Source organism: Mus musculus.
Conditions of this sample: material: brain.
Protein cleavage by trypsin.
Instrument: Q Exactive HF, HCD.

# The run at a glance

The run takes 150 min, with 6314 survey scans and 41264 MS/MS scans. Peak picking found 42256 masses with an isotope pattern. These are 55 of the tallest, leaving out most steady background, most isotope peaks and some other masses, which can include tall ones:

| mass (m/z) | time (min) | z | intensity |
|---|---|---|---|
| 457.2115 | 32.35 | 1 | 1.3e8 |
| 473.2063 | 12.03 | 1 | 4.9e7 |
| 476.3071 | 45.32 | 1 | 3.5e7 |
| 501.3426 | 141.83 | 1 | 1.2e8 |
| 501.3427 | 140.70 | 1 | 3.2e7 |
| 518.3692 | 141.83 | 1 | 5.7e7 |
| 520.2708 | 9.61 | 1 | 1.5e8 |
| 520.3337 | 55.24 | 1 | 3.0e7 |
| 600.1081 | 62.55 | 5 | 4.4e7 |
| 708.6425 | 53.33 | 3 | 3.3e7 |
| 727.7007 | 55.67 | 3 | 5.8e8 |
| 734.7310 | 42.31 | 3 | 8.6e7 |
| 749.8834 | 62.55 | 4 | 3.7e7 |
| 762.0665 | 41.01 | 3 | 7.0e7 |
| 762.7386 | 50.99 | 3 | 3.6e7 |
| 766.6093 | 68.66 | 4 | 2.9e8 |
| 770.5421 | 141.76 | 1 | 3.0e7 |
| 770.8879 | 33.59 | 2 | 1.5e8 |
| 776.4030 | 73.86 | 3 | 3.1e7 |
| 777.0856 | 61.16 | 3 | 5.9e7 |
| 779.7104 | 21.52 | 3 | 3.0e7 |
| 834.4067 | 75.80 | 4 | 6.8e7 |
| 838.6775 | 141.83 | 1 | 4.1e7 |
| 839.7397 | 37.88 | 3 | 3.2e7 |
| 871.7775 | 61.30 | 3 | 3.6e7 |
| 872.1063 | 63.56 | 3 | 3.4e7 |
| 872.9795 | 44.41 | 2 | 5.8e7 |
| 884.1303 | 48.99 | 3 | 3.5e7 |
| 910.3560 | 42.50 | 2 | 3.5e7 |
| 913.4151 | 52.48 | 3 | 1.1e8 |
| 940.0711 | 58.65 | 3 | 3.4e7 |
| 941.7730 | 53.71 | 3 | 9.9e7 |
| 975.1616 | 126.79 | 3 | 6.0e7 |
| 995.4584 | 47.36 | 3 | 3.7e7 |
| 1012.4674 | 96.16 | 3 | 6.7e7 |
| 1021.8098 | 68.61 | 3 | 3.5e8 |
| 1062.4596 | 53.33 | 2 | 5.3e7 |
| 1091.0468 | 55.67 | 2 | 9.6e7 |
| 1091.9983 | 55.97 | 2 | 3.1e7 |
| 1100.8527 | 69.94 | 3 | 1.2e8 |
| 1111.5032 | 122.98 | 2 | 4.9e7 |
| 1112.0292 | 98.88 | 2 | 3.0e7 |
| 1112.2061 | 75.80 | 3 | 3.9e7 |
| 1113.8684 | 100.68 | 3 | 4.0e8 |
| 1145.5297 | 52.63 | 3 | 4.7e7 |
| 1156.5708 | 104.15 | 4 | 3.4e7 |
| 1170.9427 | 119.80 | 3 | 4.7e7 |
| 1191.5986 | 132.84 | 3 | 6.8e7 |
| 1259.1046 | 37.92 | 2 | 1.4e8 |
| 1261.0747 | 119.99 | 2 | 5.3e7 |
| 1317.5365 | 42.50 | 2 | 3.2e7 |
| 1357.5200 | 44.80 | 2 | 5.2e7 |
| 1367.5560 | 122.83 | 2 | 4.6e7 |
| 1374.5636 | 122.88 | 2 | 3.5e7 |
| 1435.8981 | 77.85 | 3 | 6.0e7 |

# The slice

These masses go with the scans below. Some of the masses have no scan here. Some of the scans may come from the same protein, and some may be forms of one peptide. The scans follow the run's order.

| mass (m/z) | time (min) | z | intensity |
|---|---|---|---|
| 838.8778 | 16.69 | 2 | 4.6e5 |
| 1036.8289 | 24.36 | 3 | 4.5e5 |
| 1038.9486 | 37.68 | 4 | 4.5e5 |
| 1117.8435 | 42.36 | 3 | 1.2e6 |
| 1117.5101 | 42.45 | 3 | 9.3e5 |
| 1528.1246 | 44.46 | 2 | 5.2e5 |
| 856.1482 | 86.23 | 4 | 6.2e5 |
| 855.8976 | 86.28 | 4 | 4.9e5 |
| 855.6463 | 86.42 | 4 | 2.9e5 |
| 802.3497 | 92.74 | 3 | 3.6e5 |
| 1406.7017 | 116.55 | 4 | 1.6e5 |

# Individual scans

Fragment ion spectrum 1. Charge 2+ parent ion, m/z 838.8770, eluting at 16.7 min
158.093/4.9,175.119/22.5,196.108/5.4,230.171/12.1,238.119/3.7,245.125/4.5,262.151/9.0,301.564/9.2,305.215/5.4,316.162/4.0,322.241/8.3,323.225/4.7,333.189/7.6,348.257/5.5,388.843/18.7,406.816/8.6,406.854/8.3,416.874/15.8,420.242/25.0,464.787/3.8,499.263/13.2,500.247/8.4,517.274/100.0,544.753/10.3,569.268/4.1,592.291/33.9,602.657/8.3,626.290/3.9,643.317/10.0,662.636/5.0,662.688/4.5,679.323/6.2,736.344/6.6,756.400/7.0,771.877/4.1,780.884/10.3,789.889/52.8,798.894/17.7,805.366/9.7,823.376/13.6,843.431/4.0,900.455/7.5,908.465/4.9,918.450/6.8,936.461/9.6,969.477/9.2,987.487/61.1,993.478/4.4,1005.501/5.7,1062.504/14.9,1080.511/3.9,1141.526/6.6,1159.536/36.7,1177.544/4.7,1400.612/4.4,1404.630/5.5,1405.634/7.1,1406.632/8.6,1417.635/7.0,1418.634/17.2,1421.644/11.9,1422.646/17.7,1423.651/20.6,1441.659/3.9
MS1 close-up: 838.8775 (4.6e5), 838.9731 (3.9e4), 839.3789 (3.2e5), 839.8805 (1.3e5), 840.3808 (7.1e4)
Annotated peaks: 175.119 -> y1, 262.151 -> y2, 333.189 -> y3, 517.274 -> y5, 420.242 -> b1, 592.291 -> b3, 679.323 -> b4, 736.344 -> b5, 823.376 -> b6, 936.461 -> b7, 993.478 -> b8, 158.093 -> y1-17, 245.125 -> y2-17, 316.162 -> y3-17, 499.263 -> y5-18, 500.247 -> y5-17, 643.317 -> y7-98, 756.400 -> y8-98, 843.431 -> y9-98, 900.455 -> y10-98, 987.487 -> y11-98, 805.366 -> b6-18, 918.450 -> b7-18, 1062.504 -> b9-98, 908.465 -> a7, 789.889 -> p-98^2, 305.215 -> whole tag
Proposed peptide: [TMTpro]-DGDSGSLGS[Phospho]PSASR 99%

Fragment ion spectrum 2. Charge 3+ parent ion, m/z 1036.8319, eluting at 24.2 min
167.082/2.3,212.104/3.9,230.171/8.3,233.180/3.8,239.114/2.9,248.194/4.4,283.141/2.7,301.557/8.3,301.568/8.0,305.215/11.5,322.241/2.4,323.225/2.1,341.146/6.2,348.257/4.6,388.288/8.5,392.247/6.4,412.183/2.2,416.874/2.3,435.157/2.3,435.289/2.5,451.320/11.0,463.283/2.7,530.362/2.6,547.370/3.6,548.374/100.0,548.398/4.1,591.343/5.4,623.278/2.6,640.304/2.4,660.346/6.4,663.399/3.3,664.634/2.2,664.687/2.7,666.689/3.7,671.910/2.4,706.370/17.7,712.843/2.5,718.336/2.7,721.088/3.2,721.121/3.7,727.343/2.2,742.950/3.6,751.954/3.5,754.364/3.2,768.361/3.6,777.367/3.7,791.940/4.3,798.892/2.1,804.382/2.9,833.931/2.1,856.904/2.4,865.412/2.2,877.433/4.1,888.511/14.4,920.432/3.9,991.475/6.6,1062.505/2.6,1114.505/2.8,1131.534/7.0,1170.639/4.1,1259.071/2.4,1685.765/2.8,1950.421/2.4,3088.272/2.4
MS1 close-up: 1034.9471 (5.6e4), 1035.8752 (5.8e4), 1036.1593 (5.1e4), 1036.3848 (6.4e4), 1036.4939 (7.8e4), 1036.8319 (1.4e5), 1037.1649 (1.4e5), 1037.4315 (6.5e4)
Annotated peaks: 451.320 -> y1, 548.374 -> y2, 663.399 -> y3, 888.511 -> y5, 1170.639 -> y8, 1259.071 -> y21^2, 392.247 -> b1, 463.283 -> b2, 591.343 -> b3, 706.370 -> b4, 877.433 -> b6, 991.475 -> b7, 1062.505 -> b8, 530.362 -> y2-18, 1131.534 -> b9-98, 777.367 -> b13-98^2, 920.432 -> b16-98^2, 435.289 -> a2, 212.104 -> internal PN, 239.114 -> internal HT, 283.141 -> internal PNA, 341.146 -> internal PQD, 412.183 -> internal APQD, 623.278 -> internal PNAPQD, 305.215 -> whole tag
Proposed peptide: [TMTpro]-SAQDGNNAS[Phospho]PSHTASQPNAPQDPK[TMTpro] selected as M+1 80% / [TMTpro]-SAQDGNNASPS[Phospho]HTASQPNAPQDPK[TMTpro] selected as M+1 10% / [TMTpro]-SAQDGNNASPSHT[Phospho]ASQPNAPQDPK[TMTpro] selected as M+1 10%

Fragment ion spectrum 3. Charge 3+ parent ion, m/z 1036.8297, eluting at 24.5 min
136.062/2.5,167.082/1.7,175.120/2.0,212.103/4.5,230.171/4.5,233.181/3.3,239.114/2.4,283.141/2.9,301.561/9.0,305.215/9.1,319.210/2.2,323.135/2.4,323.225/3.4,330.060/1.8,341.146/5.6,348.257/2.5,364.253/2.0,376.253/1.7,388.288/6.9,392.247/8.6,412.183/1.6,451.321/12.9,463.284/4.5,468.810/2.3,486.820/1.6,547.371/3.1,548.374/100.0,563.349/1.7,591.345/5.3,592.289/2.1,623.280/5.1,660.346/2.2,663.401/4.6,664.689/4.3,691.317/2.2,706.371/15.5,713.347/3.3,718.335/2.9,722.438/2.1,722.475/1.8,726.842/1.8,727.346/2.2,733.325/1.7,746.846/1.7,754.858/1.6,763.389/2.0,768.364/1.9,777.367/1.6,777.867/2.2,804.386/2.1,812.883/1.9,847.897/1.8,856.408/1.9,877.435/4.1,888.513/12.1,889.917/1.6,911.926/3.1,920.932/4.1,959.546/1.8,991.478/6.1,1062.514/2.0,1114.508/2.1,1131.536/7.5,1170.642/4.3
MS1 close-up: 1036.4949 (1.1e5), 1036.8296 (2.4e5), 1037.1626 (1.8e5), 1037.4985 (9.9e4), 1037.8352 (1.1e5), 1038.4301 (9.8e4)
Annotated peaks: 451.321 -> y1, 548.374 -> y2, 663.401 -> y3, 888.513 -> y5, 959.546 -> y6, 1170.642 -> y8, 392.247 -> b1, 463.284 -> b2, 591.345 -> b3, 706.371 -> b4, 763.389 -> b5, 877.435 -> b6, 991.478 -> b7, 1062.514 -> b8, 1131.536 -> b9-98, 726.842 -> b12-98^2, 777.367 -> b13-98^2, 812.883 -> b14-98^2, 856.408 -> b15-98^2, 364.253 -> a1, 563.349 -> a3, 212.103 -> internal PN, 239.114 -> internal HT, 283.141 -> internal PNA, 341.146 -> internal PQD, 412.183 -> internal APQD, 623.280 -> internal PNAPQD, 305.215 -> whole tag, 727.346 -> b12-98^2 isotope, 777.867 -> b13-98^2 isotope
Proposed peptide: [TMTpro]-SAQDGNNAS[Phospho]PSHTASQPNAPQDPK[TMTpro] selected as M+1 85% / [TMTpro]-SAQDGNNASPS[Phospho]HTASQPNAPQDPK[TMTpro] selected as M+1 10%

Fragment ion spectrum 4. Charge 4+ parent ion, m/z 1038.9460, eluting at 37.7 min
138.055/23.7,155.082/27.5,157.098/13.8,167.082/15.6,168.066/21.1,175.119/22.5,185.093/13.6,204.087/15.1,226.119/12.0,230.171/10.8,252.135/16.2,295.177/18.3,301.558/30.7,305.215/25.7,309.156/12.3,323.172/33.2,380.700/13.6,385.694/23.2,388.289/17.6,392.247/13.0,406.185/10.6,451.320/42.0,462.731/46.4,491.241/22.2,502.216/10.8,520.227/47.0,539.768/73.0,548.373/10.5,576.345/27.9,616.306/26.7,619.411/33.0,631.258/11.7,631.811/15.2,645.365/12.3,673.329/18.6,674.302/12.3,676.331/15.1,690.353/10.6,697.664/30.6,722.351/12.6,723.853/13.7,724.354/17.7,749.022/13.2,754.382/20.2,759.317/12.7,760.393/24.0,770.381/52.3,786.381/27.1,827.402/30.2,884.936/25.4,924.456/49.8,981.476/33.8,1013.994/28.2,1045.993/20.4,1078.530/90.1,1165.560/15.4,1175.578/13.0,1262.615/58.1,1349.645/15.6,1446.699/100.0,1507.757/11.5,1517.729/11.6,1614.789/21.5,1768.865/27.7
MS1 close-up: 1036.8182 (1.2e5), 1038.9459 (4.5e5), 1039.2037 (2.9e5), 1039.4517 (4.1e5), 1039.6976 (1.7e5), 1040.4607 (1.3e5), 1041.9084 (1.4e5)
Annotated peaks: nothing assigned
Proposed peptide: no peptide assigned

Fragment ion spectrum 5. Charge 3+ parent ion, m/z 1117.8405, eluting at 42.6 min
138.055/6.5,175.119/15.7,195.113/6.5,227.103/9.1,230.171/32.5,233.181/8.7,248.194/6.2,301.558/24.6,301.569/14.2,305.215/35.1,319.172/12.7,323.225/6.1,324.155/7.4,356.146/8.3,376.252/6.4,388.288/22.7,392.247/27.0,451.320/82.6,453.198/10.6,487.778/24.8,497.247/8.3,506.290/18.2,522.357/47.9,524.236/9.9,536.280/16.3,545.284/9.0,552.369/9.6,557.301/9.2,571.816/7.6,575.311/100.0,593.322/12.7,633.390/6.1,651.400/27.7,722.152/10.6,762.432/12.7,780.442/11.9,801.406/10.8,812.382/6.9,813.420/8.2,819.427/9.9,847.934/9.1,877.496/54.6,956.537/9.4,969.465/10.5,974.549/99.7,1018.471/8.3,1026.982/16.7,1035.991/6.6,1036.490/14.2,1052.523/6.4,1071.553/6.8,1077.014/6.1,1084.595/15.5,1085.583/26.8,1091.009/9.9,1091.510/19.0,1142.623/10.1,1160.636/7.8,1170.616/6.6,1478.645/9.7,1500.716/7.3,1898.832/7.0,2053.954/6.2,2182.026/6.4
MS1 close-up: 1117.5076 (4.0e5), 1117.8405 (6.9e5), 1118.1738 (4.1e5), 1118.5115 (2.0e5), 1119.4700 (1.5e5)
Annotated peaks: 451.320 -> y1, 522.357 -> y2, 651.400 -> y3, 780.442 -> y4, 877.496 -> y5, 974.549 -> y6, 487.778 -> y6^2, 392.247 -> b1, 506.290 -> b2, 633.390 -> y3-18, 762.432 -> y4-18, 956.537 -> y6-18, 1084.595 -> y7-18, 1085.583 -> y7-17, 575.311 -> b3-98, 801.406 -> b5-98, 1071.553 -> b7-98, 536.280 -> b7-98^2, 1170.616 -> b8-98, 195.113 -> internal PP, 227.103 -> internal PE, 324.155 -> internal PPE, 356.146 -> internal PEE, 453.198 -> internal PPEE, 497.247 -> internal PENR, 524.236 -> internal PPEEA, 305.215 -> whole tag
Proposed peptide: [TMTpro]-SNS[Phospho]PENRVPTQQS[Phospho]EDDQPPEEAK[TMTpro] selected as M+1 50% / [TMTpro]-SNS[Phospho]PENRVPT[Phospho]QQSEDDQPPEEAK[TMTpro] selected as M+1 40% / [TMTpro]-SNSPENRVPT[Phospho]QQS[Phospho]EDDQPPEEAK[TMTpro] selected as M+1 10%

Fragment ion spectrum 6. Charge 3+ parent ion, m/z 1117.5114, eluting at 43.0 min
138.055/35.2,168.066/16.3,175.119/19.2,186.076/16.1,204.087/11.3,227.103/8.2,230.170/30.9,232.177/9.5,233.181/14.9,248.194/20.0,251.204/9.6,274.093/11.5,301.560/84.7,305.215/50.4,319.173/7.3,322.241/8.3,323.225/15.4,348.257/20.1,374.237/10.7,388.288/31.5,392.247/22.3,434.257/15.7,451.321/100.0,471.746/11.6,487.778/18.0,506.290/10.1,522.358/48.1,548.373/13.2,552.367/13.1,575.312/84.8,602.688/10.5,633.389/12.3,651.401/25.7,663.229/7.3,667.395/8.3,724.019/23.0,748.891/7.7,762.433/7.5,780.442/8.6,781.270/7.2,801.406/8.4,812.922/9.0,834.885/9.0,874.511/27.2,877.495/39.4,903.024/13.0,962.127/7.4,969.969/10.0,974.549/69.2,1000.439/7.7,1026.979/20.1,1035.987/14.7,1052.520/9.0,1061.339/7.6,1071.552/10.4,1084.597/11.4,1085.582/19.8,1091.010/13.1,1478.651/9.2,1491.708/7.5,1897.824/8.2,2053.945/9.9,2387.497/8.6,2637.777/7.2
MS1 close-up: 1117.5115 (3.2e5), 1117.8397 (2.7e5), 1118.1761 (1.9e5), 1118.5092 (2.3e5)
Annotated peaks: 451.321 -> y1, 522.358 -> y2, 651.401 -> y3, 780.442 -> y4, 877.495 -> y5, 974.549 -> y6, 487.778 -> y6^2, 392.247 -> b1, 506.290 -> b2, 633.389 -> y3-18, 762.433 -> y4-18, 1084.597 -> y7-18, 1085.582 -> y7-17, 575.312 -> b3-98, 801.406 -> b5-98, 1071.552 -> b7-98, 748.891 -> b11-98^2, 812.922 -> b12-98^2, 227.103 -> internal PE, 305.215 -> whole tag
Proposed peptide: [TMTpro]-SNS[Phospho]PENRVPTQQS[Phospho]EDDQPPEEAK[TMTpro] 99%

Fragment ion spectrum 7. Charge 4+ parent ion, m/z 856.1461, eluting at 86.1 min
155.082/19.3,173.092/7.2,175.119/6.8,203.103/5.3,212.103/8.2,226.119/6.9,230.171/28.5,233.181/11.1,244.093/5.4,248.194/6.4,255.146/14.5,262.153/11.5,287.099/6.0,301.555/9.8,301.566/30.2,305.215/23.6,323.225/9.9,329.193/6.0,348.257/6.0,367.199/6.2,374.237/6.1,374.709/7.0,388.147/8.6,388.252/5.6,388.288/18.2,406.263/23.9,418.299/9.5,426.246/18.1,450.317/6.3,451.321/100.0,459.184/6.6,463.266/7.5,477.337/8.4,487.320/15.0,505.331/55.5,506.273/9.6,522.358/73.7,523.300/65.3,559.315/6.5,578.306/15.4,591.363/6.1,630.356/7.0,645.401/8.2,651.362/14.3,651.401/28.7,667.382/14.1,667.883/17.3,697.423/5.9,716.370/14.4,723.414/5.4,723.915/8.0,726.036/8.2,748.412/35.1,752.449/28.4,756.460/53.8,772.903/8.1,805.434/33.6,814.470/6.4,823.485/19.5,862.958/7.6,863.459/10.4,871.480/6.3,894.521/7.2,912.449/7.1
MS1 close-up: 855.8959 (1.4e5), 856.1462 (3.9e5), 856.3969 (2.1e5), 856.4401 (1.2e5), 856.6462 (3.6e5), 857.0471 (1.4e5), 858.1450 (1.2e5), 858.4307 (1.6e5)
Annotated peaks: 175.119 -> y1, 329.193 -> y3, 426.246 -> y4, 523.300 -> y5, 262.153 -> y5^2, 651.362 -> y7, 748.412 -> y8, 374.709 -> y8^2, 805.434 -> y9, 255.146 -> y2-17, 506.273 -> y5-17, 212.103 -> internal GPG, 226.119 -> internal PGA, 244.093 -> internal DAG, 305.215 -> whole tag
Proposed peptide: [TMTpro]-RRSTLFLS[Phospho]T[Phospho]DAGDEDGGDSGLGPGAPPGPR selected as M+2 15% / [TMTpro]-RRS[Phospho]TLFLS[Phospho]TDAGDEDGGDSGLGPGAPPGPR selected as M+2 5% / [TMTpro]-RRST[Phospho]LFLS[Phospho]TDAGDEDGGDSGLGPGAPPGPR selected as M+2 5% / [TMTpro]-RRSTLFLS[Phospho]TDAGDEDGGDS[Phospho]GLGPGAPPGPR selected as M+2 5% / another sequence or form 70%

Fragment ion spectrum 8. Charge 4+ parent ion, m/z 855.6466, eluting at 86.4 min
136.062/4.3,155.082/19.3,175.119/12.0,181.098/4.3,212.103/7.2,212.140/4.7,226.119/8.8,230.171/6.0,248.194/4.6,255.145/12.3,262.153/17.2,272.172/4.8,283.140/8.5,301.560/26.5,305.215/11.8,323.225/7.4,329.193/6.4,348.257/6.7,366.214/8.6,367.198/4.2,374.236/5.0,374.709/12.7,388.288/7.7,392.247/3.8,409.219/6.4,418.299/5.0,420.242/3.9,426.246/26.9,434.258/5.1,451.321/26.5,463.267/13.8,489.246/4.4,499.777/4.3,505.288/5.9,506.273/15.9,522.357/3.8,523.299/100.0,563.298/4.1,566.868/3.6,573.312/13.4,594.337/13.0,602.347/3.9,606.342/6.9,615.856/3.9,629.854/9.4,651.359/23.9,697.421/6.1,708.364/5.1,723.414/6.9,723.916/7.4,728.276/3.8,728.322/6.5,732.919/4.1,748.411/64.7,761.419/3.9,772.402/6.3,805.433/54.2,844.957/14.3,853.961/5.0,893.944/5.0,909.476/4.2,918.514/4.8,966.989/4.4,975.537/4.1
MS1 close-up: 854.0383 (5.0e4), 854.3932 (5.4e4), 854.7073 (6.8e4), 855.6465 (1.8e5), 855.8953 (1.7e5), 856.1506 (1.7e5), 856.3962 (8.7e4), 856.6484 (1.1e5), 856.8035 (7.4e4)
Annotated peaks: 175.119 -> y1, 272.172 -> y2, 329.193 -> y3, 426.246 -> y4, 523.299 -> y5, 262.153 -> y5^2, 594.337 -> y6, 651.359 -> y7, 748.411 -> y8, 374.709 -> y8^2, 805.433 -> y9, 918.514 -> y10, 975.537 -> y11, 499.777 -> b5^2, 573.312 -> b6^2, 629.854 -> b7^2, 420.242 -> b7^3, 255.145 -> y2-17, 409.219 -> y4-17, 506.273 -> y5-17, 772.402 -> b10-98^2, 893.944 -> b13-98^2, 155.082 -> internal GP, 212.103 -> internal GPG, 226.119 -> internal PGA, 283.140 -> internal GPGA, 305.215 -> whole tag
Proposed peptide: [TMTpro]-RRS[Phospho]TLFLS[Phospho]TDAGDEDGGDSGLGPGAPPGPR 35% / [TMTpro]-RRS[Phospho]TLFLST[Phospho]DAGDEDGGDSGLGPGAPPGPR 25% / [TMTpro]-RRST[Phospho]LFLS[Phospho]TDAGDEDGGDSGLGPGAPPGPR 20% / [TMTpro]-RRST[Phospho]LFLST[Phospho]DAGDEDGGDSGLGPGAPPGPR 15%

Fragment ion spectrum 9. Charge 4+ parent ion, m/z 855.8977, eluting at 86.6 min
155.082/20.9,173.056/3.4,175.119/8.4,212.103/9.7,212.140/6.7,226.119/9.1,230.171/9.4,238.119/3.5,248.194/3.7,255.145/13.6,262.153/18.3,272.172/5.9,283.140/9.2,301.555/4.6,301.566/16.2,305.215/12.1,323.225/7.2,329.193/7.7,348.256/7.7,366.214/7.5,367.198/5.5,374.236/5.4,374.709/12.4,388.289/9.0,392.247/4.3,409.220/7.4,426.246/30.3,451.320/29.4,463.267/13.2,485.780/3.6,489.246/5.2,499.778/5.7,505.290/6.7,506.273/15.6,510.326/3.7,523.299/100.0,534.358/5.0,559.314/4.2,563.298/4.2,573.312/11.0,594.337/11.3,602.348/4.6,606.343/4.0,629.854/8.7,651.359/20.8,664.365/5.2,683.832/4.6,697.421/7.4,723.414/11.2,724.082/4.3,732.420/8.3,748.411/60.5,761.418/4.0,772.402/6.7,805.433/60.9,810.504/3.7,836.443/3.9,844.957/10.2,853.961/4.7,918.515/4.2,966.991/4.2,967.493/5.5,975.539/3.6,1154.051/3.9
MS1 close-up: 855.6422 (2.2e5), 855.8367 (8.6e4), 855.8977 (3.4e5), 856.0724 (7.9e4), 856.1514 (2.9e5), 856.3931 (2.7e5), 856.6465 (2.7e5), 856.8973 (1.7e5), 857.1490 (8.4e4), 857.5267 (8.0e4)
Annotated peaks: 175.119 -> y1, 272.172 -> y2, 329.193 -> y3, 426.246 -> y4, 523.299 -> y5, 262.153 -> y5^2, 594.337 -> y6, 651.359 -> y7, 748.411 -> y8, 374.709 -> y8^2, 805.433 -> y9, 918.515 -> y10, 975.539 -> y11, 499.778 -> b5^2, 573.312 -> b6^2, 629.854 -> b7^2, 255.145 -> y2-17, 409.220 -> y4-17, 506.273 -> y5-17, 664.365 -> b8-98^2, 772.402 -> b10-98^2, 155.082 -> internal GP, 173.056 -> internal GD, 212.103 -> internal GPG, 226.119 -> internal PGA, 283.140 -> internal GPGA, 305.215 -> whole tag
Proposed peptide: [TMTpro]-RRS[Phospho]TLFLS[Phospho]TDAGDEDGGDSGLGPGAPPGPR selected as M+1 35% / [TMTpro]-RRST[Phospho]LFLS[Phospho]TDAGDEDGGDSGLGPGAPPGPR selected as M+1 25% / [TMTpro]-RRS[Phospho]TLFLSTDAGDEDGGDS[Phospho]GLGPGAPPGPR selected as M+1 20% / [TMTpro]-RRST[Phospho]LFLSTDAGDEDGGDS[Phospho]GLGPGAPPGPR selected as M+1 10%

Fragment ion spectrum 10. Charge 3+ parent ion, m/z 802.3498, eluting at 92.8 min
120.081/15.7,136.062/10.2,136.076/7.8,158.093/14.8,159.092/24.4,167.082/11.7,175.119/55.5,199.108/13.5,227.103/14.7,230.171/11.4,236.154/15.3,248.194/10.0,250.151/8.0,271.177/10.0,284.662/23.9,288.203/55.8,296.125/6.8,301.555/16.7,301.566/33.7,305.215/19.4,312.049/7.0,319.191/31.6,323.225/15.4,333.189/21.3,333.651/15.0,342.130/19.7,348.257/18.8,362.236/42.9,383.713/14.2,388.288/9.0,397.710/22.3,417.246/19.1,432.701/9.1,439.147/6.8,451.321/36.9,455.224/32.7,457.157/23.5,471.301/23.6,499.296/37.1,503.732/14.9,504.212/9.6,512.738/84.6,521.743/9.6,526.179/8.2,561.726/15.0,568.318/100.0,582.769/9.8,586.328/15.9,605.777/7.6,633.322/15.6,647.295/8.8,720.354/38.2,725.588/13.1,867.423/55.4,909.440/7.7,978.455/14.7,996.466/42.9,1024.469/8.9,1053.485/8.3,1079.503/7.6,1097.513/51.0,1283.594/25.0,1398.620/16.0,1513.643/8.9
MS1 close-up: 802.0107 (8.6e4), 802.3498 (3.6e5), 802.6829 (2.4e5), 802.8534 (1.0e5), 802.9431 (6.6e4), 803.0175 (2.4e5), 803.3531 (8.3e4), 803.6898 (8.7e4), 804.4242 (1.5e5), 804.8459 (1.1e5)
Annotated peaks: 175.119 -> y1, 288.203 -> y2, 417.246 -> y3, 633.322 -> y5, 720.354 -> y6, 867.423 -> y7, 996.466 -> y8, 1097.513 -> y9, 1283.594 -> y10, 1398.620 -> y11, 1513.643 -> y12, 362.236 -> b1, 499.296 -> b2, 250.151 -> b2^2, 333.651 -> b3^2, 504.212 -> b6^2, 561.726 -> b7^2, 158.093 -> y1-17, 271.177 -> y2-17, 978.455 -> y8-18, 1079.503 -> y9-18, 568.318 -> b3-98, 284.662 -> b3-98^2, 333.189 -> b4-98^2, 397.710 -> b5-98^2, 909.440 -> b6-98, 455.224 -> b6-98^2, 1024.469 -> b7-98, 512.738 -> b7-98^2, 605.777 -> b8-98^2, 471.301 -> a2, 199.108 -> internal PE-28, 227.103 -> internal PE, 342.130 -> internal PED, 457.157 -> internal PEDD, 120.081 -> immonium F, 159.092 -> immonium W, 305.215 -> whole tag
Proposed peptide: [TMTpro]-GHS[Phospho]PEDDWTEFSSEEIR 99%

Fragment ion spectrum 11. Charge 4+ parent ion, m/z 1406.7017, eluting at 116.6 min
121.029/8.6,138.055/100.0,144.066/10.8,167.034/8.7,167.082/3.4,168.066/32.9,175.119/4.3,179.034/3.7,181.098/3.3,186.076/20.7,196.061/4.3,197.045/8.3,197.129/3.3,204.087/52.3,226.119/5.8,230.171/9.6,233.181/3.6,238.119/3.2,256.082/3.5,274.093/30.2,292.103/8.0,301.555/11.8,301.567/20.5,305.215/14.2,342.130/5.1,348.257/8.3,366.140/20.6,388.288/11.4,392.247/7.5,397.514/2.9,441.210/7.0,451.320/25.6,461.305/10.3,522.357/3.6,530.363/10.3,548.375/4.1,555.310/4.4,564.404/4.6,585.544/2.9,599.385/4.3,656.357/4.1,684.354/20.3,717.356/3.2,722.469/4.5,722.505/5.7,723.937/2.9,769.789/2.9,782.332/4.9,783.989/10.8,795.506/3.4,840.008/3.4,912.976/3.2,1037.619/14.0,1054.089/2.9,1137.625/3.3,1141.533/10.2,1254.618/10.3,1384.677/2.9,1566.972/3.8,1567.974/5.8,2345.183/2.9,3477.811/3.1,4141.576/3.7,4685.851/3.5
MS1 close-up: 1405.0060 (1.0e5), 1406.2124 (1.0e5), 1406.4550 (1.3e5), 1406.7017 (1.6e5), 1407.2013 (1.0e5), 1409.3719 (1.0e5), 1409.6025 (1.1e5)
Annotated peaks: 451.320 -> y1, 564.404 -> y2, 1037.619 -> y7, 1566.972 -> y9, 783.989 -> y9^2, 392.247 -> b1, 555.310 -> b2, 684.354 -> b3, 1141.533 -> b8, 1254.618 -> b9, 656.357 -> a3, 305.215 -> whole tag, 1567.974 -> y9 isotope
Proposed peptide: [TMTpro]-SYEPSSGEIPQSQPEDPVS[Phospho]PK[TMTpro]PS[Phospho]PTFM[Oxidation]ELEPK[TMTpro]PTTSSIK[TMTpro] selected as M+2 25% / [TMTpro]-SYEPSSGEIPQS[Phospho]QPEDPVSPK[TMTpro]PS[Phospho]PTFM[Oxidation]ELEPK[TMTpro]PTTSSIK[TMTpro] selected as M+2 5% / [TMTpro]-SYEPSSGEIPQS[Phospho]QPEDPVS[Phospho]PK[TMTpro]PSPTFM[Oxidation]ELEPK[TMTpro]PTTSSIK[TMTpro] selected as M+2 5% / [TMTpro]-SYEPSSGEIPQSQPEDPVS[Phospho]PK[TMTpro]PSPT[Phospho]FM[Oxidation]ELEPK[TMTpro]PTTSSIK[TMTpro] selected as M+2 5% / another sequence or form 60%

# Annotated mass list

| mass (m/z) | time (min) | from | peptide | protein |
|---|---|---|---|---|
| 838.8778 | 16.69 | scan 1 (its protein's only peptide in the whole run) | [TMTpro]-DGDSGSLGS[Phospho]PSASR | Smpd3 (rests on one peptide) |
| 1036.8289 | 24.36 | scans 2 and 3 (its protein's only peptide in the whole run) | [TMTpro]-SAQDGNNAS[Phospho]PSHTASQPNAPQDPK[TMTpro] selected as M+1 (site uncertain) | Dzip3 (rests on one peptide) |
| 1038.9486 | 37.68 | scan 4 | unlabelled | - |
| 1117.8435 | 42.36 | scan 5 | [TMTpro]-SNS[Phospho]PENRVPTQQS[Phospho]EDDQPPEEAK[TMTpro] selected as M+1 (site uncertain) | Ank3 |
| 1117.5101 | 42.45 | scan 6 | [TMTpro]-SNS[Phospho]PENRVPTQQS[Phospho]EDDQPPEEAK[TMTpro] | Ank3 |
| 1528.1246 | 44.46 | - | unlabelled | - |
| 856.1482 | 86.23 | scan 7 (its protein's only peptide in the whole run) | [TMTpro]-RRSTLFLS[Phospho]T[Phospho]DAGDEDGGDSGLGPGAPPGPR selected as M+2 (only a guess) | Shank1, if the peptide is right (rests on one peptide) |
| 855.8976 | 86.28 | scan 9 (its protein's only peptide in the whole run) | [TMTpro]-RRS[Phospho]TLFLS[Phospho]TDAGDEDGGDSGLGPGAPPGPR selected as M+1 (site uncertain) | Shank1 (rests on one peptide) |
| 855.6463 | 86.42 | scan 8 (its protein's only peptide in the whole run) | [TMTpro]-RRS[Phospho]TLFLS[Phospho]TDAGDEDGGDSGLGPGAPPGPR (site uncertain) | Shank1 (rests on one peptide) |
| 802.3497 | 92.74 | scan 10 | [TMTpro]-GHS[Phospho]PEDDWTEFSSEEIR | Ank3 |
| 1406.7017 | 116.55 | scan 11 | [TMTpro]-SYEPSSGEIPQSQPEDPVS[Phospho]PK[TMTpro]PS[Phospho]PTFM[Oxidation]ELEPK[TMTpro]PTTSSIK[TMTpro] selected as M+2 (only a guess) | Ank3, if the peptide is right |

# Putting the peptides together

- Scans 5, 6 and 10: 2 peptides of 480-kDa ankyrinG (Ank3, W6PPR4). These scans cover residues 1981-1997 and 2660-2682 of its 4332 residues. Scan 11 may belong here too.